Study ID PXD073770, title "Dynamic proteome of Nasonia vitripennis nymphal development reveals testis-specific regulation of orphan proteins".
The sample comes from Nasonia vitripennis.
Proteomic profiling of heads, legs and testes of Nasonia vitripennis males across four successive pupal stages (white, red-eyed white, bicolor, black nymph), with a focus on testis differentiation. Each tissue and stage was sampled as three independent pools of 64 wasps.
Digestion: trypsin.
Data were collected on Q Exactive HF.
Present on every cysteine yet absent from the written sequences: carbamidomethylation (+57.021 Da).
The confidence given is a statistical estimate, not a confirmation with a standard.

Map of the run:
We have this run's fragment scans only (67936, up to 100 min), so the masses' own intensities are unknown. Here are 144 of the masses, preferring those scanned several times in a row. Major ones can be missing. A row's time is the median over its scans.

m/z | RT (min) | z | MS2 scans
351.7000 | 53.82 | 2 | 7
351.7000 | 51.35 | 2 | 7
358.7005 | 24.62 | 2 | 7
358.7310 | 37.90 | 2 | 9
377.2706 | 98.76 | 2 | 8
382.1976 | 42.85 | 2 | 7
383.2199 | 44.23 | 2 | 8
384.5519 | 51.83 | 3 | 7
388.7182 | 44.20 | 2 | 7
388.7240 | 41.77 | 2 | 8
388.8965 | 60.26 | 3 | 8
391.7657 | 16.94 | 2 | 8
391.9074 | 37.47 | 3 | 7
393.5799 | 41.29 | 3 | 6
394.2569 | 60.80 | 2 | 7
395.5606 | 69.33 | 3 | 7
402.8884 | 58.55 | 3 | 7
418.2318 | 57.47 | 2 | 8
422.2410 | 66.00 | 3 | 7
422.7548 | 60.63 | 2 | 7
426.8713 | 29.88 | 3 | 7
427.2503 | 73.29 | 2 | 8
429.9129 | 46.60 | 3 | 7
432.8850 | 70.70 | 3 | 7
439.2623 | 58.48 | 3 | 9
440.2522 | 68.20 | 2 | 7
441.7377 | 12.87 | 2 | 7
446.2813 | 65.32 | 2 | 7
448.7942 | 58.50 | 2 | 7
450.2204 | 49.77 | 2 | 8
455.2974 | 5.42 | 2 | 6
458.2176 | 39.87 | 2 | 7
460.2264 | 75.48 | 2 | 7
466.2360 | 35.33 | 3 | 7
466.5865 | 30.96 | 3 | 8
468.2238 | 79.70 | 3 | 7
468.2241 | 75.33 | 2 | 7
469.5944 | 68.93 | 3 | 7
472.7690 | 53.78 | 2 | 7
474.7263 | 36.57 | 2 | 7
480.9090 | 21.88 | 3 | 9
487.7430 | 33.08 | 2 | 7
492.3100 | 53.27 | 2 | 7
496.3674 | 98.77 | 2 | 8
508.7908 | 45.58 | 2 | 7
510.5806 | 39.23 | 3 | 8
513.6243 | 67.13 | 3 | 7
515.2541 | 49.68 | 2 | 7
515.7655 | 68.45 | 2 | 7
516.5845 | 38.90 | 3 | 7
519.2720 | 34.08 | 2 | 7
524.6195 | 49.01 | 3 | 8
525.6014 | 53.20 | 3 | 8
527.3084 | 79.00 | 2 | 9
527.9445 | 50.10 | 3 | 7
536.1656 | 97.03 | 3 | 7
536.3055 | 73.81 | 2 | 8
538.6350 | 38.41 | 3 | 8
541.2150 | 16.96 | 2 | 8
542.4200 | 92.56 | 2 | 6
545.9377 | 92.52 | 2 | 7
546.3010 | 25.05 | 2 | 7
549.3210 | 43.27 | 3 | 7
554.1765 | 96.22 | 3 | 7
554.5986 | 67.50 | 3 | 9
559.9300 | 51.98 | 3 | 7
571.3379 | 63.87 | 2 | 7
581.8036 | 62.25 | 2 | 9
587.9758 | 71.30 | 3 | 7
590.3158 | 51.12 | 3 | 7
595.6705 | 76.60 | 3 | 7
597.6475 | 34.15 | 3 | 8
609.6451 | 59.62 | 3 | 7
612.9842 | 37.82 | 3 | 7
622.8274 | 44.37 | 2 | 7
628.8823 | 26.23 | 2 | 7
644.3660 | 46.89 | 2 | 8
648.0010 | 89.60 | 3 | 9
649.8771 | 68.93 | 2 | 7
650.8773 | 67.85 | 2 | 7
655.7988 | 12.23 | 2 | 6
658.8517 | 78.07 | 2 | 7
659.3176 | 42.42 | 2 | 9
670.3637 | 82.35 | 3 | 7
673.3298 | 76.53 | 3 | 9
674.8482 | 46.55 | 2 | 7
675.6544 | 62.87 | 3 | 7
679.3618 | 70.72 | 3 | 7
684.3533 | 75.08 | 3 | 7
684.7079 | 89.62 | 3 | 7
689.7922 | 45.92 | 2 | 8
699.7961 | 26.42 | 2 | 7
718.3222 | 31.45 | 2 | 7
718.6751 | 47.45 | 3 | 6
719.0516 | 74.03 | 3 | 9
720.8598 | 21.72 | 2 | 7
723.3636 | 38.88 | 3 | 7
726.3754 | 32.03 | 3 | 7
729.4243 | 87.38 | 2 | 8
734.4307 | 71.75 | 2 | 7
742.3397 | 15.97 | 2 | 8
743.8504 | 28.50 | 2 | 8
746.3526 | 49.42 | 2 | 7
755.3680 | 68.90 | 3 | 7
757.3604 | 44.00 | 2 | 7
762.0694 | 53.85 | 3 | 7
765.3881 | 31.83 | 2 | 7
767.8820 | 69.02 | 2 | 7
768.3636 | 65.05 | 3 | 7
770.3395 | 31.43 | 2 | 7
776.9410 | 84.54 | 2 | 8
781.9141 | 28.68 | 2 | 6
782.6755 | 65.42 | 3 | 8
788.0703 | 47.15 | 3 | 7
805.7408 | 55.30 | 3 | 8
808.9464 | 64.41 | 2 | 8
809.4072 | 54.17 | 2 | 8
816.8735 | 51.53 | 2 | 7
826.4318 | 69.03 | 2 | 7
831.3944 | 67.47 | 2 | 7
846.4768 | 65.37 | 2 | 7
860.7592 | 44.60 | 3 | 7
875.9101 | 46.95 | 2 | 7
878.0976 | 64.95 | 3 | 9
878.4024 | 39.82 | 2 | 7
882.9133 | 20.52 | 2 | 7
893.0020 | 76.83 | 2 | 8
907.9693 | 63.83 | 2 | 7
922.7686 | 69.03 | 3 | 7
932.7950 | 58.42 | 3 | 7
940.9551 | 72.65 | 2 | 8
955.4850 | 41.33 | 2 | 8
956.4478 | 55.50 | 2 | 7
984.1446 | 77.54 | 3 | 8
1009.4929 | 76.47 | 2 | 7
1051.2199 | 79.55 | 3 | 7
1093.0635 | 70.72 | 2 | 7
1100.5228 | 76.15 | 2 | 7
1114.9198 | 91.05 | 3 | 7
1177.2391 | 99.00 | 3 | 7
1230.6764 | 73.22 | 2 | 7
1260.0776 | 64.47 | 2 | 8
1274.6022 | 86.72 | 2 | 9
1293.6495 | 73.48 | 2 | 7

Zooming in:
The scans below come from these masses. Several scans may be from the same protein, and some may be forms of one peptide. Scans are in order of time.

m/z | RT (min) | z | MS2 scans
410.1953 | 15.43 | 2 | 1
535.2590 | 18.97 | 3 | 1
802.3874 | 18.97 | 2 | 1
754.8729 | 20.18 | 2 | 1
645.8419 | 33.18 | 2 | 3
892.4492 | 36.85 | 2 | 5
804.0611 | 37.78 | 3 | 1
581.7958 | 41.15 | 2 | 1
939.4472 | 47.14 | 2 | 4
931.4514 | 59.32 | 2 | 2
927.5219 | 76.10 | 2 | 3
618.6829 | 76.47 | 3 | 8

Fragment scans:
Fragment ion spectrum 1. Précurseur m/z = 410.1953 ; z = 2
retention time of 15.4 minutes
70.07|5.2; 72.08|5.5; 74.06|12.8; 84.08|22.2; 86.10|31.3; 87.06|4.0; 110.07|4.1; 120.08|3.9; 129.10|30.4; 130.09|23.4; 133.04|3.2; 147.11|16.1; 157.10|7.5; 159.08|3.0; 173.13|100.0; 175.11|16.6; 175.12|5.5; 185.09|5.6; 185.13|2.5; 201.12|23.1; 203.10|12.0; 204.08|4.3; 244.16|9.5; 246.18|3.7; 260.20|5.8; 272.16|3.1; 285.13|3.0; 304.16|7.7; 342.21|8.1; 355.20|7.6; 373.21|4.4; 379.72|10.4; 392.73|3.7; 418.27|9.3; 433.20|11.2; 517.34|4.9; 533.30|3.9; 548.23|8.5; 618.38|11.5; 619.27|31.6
Ranking:
1. SLADEER (very high)
Annotation: y1 at 175.12 | y2 at 304.16 | y3 at 433.20 | y4 at 548.23 | y5 at 619.27 | b2 at 201.12 | b3 at 272.16 | a2 at 173.13 | a3 at 244.16 | internal LA at 185.13 | imm(L/I) at 86.10

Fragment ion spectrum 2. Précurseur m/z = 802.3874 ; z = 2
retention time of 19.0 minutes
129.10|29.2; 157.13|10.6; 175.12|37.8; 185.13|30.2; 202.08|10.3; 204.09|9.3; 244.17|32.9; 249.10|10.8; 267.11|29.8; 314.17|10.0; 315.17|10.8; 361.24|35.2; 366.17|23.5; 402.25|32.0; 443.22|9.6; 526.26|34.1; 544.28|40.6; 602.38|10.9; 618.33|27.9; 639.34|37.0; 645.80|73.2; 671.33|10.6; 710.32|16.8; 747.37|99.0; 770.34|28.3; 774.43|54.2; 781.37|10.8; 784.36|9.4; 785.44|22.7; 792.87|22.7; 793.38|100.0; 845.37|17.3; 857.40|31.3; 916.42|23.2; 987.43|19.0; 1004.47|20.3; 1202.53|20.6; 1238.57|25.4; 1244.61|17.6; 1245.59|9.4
Ranking:
1. LAEASQAADESERAR (very high)
Annotation: y1 at 175.12 | y3 at 402.25 | y5 at 618.33 | y6 at 747.37 | y9 at 1004.47 | y12 2+ at 645.80 | y13 2+ at 710.32 | b2 at 185.13 | b3 at 314.17 | b7 at 671.33 | b9 at 857.40 | b12 at 1202.53 | y7-NH3 at 845.37 | y8-NH3 at 916.42 | y9-NH3 at 987.43 | a2 at 157.13 | parent-H2O 2+ at 793.38

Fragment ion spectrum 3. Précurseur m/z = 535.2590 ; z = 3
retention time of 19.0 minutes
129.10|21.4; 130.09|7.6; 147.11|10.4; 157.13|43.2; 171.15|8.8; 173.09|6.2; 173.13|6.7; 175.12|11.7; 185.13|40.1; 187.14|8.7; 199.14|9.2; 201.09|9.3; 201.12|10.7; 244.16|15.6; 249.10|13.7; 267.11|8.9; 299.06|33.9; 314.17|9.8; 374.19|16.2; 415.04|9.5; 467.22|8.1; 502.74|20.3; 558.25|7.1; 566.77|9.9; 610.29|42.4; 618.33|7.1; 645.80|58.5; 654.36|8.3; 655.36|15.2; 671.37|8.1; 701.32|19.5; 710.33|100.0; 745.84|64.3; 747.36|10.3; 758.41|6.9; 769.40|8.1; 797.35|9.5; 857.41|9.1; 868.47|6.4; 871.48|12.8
Same neutral mass as scan 2, at another charge and at about the same time. Recurring here: that scan's b2, b3, y1, y5, y12 2+ and y13 2+.
Ranking:
1. LAEASQAADESERAR (very high)
Annotation: y1 at 175.12 | y5 at 618.33 | y6 2+ at 374.19 | y8 2+ at 467.22 | y9 2+ at 502.74 | y10 2+ at 566.77 | y11 2+ at 610.29 | y12 2+ at 645.80 | y13 2+ at 710.33 | y14 2+ at 745.84 | b2 at 185.13 | b3 at 314.17 | y10-NH3 2+ at 558.25 | y13-H2O 2+ at 701.32 | a2 at 157.13 | internal AE-CO at 173.09 | internal AE at 201.09

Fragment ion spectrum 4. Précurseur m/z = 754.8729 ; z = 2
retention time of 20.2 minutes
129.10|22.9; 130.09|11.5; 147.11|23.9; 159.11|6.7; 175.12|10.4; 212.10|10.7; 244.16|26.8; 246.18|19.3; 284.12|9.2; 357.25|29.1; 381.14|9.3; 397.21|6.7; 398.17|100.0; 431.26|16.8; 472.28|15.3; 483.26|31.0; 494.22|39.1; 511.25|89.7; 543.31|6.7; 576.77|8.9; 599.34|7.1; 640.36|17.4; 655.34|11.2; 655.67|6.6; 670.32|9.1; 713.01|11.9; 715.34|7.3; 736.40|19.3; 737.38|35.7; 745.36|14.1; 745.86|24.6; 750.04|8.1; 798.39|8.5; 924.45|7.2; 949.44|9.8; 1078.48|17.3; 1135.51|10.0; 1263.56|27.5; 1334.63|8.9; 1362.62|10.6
Ranking:
1. ATQREESFEGQVK (very high)
Annotation: y1 at 147.11 | y2 at 246.18 | y4 at 431.26 | b6 at 715.34 | b8 at 949.44 | b9 at 1078.48 | b10 at 1135.51 | b11 at 1263.56 | b12 at 1362.62 | y1-H2O at 129.10 | y1-NH3 at 130.09 | b3-NH3 at 284.12 | a12 at 1334.63 | parent-H2O 2+ at 745.86

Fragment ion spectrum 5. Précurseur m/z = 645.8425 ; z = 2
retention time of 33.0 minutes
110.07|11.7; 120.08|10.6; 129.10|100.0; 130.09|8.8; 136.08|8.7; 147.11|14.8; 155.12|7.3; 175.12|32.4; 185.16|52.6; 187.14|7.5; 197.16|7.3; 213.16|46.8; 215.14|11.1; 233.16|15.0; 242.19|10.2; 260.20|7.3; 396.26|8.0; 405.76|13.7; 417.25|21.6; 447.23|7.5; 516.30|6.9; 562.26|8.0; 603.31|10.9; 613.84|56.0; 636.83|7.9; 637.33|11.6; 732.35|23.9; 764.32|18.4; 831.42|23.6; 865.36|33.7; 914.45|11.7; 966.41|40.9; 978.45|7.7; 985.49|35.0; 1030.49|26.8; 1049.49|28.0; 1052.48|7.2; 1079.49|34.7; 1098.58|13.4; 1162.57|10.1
Ranking:
1. KLAM[Oxidation]VEADLER (very high)
Annotation: y1 at 175.12 | y3 at 417.25 | y5 at 603.31 | y6 at 732.35 | y7 at 831.42 | y8 at 978.45 | y9 at 1049.49 | y10 at 1162.57 | b2 at 242.19 | y8-CH4SO at 914.45 | y9-CH4SO at 985.49 | y10-CH4SO at 1098.58 | b4-CH4SO at 396.26 | parent-CH4SO 2+ at 613.84 | parent-H2O 2+ at 636.83 | parent-NH3 2+ at 637.33

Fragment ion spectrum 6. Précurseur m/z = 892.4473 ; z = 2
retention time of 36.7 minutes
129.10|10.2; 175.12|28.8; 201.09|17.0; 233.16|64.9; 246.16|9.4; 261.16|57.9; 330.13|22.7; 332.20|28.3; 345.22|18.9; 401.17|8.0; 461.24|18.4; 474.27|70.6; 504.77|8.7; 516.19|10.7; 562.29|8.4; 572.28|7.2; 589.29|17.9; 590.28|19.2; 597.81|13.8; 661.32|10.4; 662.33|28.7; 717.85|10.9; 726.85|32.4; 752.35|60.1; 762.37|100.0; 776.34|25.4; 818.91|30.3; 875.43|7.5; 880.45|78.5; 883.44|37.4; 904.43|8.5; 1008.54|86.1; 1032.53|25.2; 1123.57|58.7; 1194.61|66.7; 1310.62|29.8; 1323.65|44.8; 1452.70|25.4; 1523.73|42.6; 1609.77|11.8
Ranking:
1. FLAEEADKKYDEVAR (very high)
Annotation: y1 at 175.12 | y2 at 246.16 | y3 at 345.22 | y4 at 474.27 | y5 at 589.29 | y6 at 752.35 | y7 at 880.45 | y8 at 1008.54 | y8 2+ at 504.77 | y9 at 1123.57 | y9 2+ at 562.29 | y10 at 1194.61 | y10 2+ at 597.81 | y11 at 1323.65 | y11 2+ at 662.33 | y12 at 1452.70 | y12 2+ at 726.85 | y13 at 1523.73 | y13 2+ at 762.37 | y14 2+ at 818.91 | b2 at 261.16 | b3 at 332.20 | b4 at 461.24 | b5 at 590.28 | b6 at 661.32 | b7 at 776.34 | b8 at 904.43 | b9 at 1032.53 | b11 at 1310.62 | b14 at 1609.77 | y12-H2O 2+ at 717.85 | b5-H2O at 572.28 | a2 at 233.16 | parent-H2O 2+ at 883.44 | internal AE at 201.09 | internal AEE at 330.13 | internal AEEA at 401.17

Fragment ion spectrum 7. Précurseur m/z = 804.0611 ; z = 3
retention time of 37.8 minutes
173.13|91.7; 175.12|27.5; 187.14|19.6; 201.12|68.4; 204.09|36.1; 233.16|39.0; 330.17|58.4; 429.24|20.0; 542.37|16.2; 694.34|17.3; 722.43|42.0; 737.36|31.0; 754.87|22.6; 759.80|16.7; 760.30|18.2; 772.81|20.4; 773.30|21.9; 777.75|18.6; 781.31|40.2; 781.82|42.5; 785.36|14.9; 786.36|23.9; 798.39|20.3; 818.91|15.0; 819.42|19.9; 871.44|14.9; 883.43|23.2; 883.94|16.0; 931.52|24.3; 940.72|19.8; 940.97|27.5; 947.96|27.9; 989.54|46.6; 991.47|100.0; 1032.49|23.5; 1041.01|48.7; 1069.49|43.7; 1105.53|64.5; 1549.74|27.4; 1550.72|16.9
Ranking:
1. SLEVSEEKATQREESFEGQVK (high)
Annotation: y13 2+ at 754.87 | y14 2+ at 818.91 | y15 2+ at 883.43 | y16 2+ at 947.96 | y17 2+ at 991.47 | y18 2+ at 1041.01 | y18 3+ at 694.34 | y19 2+ at 1105.53 | y19 3+ at 737.36 | b2 at 201.12 | b3 at 330.17 | y18-NH3 2+ at 1032.49 | a2 at 173.13 | parent-NH3 3+ at 798.39 | y14 2+ iso1 at 819.42

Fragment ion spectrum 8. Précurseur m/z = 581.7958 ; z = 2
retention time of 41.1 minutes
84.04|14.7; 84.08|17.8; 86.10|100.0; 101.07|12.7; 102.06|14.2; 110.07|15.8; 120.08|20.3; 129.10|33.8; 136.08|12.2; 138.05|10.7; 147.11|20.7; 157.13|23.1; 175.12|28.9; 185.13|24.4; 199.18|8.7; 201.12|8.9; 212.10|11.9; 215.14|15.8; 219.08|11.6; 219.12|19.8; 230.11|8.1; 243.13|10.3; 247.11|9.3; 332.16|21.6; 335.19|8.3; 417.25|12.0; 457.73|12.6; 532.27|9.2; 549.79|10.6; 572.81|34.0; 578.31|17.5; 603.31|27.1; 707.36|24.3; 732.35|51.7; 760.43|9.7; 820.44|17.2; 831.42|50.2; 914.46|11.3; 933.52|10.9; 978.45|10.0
Compared with scan 5, the neutral mass is about 128.09 Da lighter. The peaks in common include scan 5's y1, y3, y5, y6, y7 and y8.
Ranking:
1. LAM[Oxidation]VEADLER (high)
Annotation: y1 at 175.12 | y3 at 417.25 | y4 at 532.27 | y5 at 603.31 | y6 at 732.35 | y7 at 831.42 | y8 at 978.45 | b2 at 185.13 | b3 at 332.16 | y8-CH4SO at 914.46 | a2 at 157.13 | parent-CH4SO 2+ at 549.79 | internal LE-CO at 215.14 | internal AM[Oxidation] at 219.08 | internal M[Oxidation]V-CO at 219.12 | internal LE at 243.13 | internal M[Oxidation]V at 247.11 | imm(E-H2O) at 84.04 | imm(L/I) at 86.10 | imm(E) at 102.06
Another precursor seems to contribute: QTLLETAASTK (2+), giving y1 at 147.11 | b2 at 230.11 | y3 at 335.19 | y6 at 578.31 | y7 at 707.36 | y8 at 820.44 | y9 at 933.52

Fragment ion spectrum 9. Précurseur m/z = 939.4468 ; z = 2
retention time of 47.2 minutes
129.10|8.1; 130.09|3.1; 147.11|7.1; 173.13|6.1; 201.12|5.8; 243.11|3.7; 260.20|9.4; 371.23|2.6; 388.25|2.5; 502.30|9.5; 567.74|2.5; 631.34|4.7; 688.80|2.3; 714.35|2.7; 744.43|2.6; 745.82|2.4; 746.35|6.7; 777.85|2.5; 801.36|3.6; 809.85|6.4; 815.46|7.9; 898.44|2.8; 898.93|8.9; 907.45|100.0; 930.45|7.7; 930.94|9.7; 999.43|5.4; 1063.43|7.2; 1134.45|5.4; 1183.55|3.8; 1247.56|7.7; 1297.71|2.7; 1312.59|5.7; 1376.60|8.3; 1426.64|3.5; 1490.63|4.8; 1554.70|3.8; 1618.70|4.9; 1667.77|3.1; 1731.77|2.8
Ranking:
1. SLADEERM[Oxidation]DALENQLK (very high)
Annotation: y1 at 147.11 | y2 at 260.20 | y3 at 388.25 | y4 at 502.30 | y5 at 631.34 | y6 at 744.43 | y7 at 815.46 | y12 2+ at 746.35 | b2 at 201.12 | b9 at 1063.43 | b10 2+ at 567.74 | b11 at 1247.56 | b12 at 1376.60 | b12 2+ at 688.80 | b13 at 1490.63 | b13 2+ at 745.82 | b14 at 1618.70 | b14 2+ at 809.85 | b15 at 1731.77 | y1-H2O at 129.10 | y1-NH3 at 130.09 | y3-NH3 at 371.23 | y12-CH4SO 2+ at 714.35 | b9-CH4SO at 999.43 | b11-CH4SO at 1183.55 | b12-CH4SO at 1312.59 | b13-CH4SO at 1426.64 | b14-CH4SO at 1554.70 | a2 at 173.13 | parent-CH4SO 2+ at 907.45 | parent-H2O 2+ at 930.45 | parent-NH3 2+ at 930.94 | internal NQ at 243.11

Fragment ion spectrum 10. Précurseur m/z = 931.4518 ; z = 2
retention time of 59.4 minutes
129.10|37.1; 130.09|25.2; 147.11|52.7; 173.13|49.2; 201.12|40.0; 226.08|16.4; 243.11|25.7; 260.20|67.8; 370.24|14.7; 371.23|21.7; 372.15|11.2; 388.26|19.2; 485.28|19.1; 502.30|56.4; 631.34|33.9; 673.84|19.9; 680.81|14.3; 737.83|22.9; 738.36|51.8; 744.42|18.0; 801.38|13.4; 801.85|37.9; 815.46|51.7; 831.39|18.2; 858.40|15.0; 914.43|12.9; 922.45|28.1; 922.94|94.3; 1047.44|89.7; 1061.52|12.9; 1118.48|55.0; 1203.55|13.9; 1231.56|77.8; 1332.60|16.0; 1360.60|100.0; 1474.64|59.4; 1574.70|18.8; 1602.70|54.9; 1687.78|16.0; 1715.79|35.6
Relative to scan 9, this peptide measures about 15.99 Da lighter. Shared peaks include that scan's b2, y1, y2, y3, y4, y5, y6 and y7. Moved by the same mass, divided by the ion's charge: that scan's b9 to 1047.44, b11 to 1231.56, b12 to 1360.60, b12 2+ to 680.81, b13 to 1474.64.
Ranking:
1. SLADEERMDALENQLK (very high)
Annotation: y1 at 147.11 | y2 at 260.20 | y3 at 388.26 | y4 at 502.30 | y5 at 631.34 | y6 at 744.42 | y7 at 815.46 | y9 at 1061.52 | y11 2+ at 673.84 | y12 2+ at 738.36 | y14 2+ at 831.39 | b2 at 201.12 | b7 at 801.38 | b9 at 1047.44 | b10 at 1118.48 | b11 at 1231.56 | b12 at 1360.60 | b12 2+ at 680.81 | b13 at 1474.64 | b13 2+ at 737.83 | b14 at 1602.70 | b14 2+ at 801.85 | b15 at 1715.79 | b15 2+ at 858.40 | y1-H2O at 129.10 | y1-NH3 at 130.09 | y3-H2O at 370.24 | y3-NH3 at 371.23 | a2 at 173.13 | a14 at 1574.70 | a15 at 1687.78 | parent-H2O 2+ at 922.45 | parent-NH3 2+ at 922.94 | internal NQ at 243.11 | internal ENQ at 372.15

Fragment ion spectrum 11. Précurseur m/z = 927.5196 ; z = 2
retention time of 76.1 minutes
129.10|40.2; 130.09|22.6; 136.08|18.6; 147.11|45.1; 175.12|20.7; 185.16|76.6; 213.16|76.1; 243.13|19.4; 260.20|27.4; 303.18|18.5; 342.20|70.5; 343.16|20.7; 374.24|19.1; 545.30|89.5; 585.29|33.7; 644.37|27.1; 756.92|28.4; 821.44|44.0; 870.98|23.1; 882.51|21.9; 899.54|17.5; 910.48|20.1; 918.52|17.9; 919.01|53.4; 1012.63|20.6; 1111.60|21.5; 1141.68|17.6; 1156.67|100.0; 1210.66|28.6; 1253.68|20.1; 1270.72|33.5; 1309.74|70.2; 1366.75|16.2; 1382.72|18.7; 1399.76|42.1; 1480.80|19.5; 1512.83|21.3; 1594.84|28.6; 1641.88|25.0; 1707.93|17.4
Ranking:
1. IVELEEELRVVGNNLK (very high)
Annotation: y1 at 147.11 | y2 at 260.20 | y3 at 374.24 | y5 at 545.30 | y6 at 644.37 | y8 at 899.54 | y9 at 1012.63 | y10 at 1141.68 | y11 at 1270.72 | y12 at 1399.76 | y13 at 1512.83 | y13 2+ at 756.92 | y14 at 1641.88 | y14 2+ at 821.44 | y15 2+ at 870.98 | b2 at 213.16 | b3 at 342.20 | b9 at 1111.60 | b10 at 1210.66 | b11 at 1309.74 | b12 at 1366.75 | b13 at 1480.80 | b14 at 1594.84 | b15 at 1707.93 | y1-H2O at 129.10 | y1-NH3 at 130.09 | y8-NH3 at 882.51 | y11-NH3 at 1253.68 | y12-NH3 at 1382.72 | a2 at 185.16 | parent-H2O 2+ at 918.52 | parent-NH3 2+ at 919.01 | internal EL at 243.13

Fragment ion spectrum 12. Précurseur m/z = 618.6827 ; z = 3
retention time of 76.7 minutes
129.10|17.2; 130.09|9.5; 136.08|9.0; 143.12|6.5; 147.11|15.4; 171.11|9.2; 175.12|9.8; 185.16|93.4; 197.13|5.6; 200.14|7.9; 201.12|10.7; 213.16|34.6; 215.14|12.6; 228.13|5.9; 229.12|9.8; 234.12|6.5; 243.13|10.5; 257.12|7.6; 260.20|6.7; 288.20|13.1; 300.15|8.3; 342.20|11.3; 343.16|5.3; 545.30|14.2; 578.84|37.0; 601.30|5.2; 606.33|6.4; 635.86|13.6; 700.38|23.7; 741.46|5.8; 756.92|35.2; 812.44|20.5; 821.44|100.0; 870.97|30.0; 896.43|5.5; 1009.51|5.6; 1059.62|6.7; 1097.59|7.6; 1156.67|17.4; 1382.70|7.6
Same neutral mass as scan 11, at another charge. Shared peaks include that scan's b2, b3, y1, y2, y5, y13 2+, y14 2+ and y15 2+.
Ranking:
1. IVELEEELRVVGNNLK (very high)
Annotation: y1 at 147.11 | y2 at 260.20 | y5 at 545.30 | y11 2+ at 635.86 | y12 2+ at 700.38 | y13 2+ at 756.92 | y14 2+ at 821.44 | y15 2+ at 870.97 | b2 at 213.16 | b3 at 342.20 | y1-H2O at 129.10 | y1-NH3 at 130.09 | y14-H2O 2+ at 812.44 | a2 at 185.16 | internal NL-CO at 200.14 | internal VE-CO at 201.12 | internal EL-CO at 215.14 | internal NL at 228.13 | internal VE at 229.12 | internal EL at 243.13

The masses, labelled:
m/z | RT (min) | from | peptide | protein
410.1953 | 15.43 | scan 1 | SLADEER | Tropomyosin (A0A7M7QTT8)
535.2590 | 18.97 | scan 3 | LAEASQAADESERAR | Tropomyosin (A0A7M7QTT8)
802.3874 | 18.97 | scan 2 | LAEASQAADESERAR | Tropomyosin (A0A7M7QTT8)
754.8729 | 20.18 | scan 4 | ATQREESFEGQVK | Tropomyosin (A0A7M7QTT8)
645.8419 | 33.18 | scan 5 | KLAM[Oxidation]VEADLER | Tropomyosin (A0A7M7QTT8)
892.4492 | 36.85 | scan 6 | FLAEEADKKYDEVAR | Tropomyosin (A0A7M7QTT8)
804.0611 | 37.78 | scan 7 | SLEVSEEKATQREESFEGQVK | Tropomyosin (A0A7M7QTT8)
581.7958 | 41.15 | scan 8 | LAM[Oxidation]VEADLER | Tropomyosin (A0A7M7QTT8)
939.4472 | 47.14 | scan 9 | SLADEERM[Oxidation]DALENQLK | Tropomyosin (A0A7M7QTT8)
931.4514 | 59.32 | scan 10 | SLADEERMDALENQLK | Tropomyosin (A0A7M7QTT8)
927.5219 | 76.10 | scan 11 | IVELEEELRVVGNNLK | Tropomyosin (A0A7M7QTT8)
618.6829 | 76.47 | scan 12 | IVELEEELRVVGNNLK | Tropomyosin (A0A7M7QTT8)

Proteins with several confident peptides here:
- Scans 1, 2, 3, 4, 5, 6, 7, 8, 9, 10, 11 and 12: 9 peptides of Tropomyosin (A0A7M7QTT8). These scans cover residues 113-127, 134-149, 153-178 and 190-226 of its 283 residues.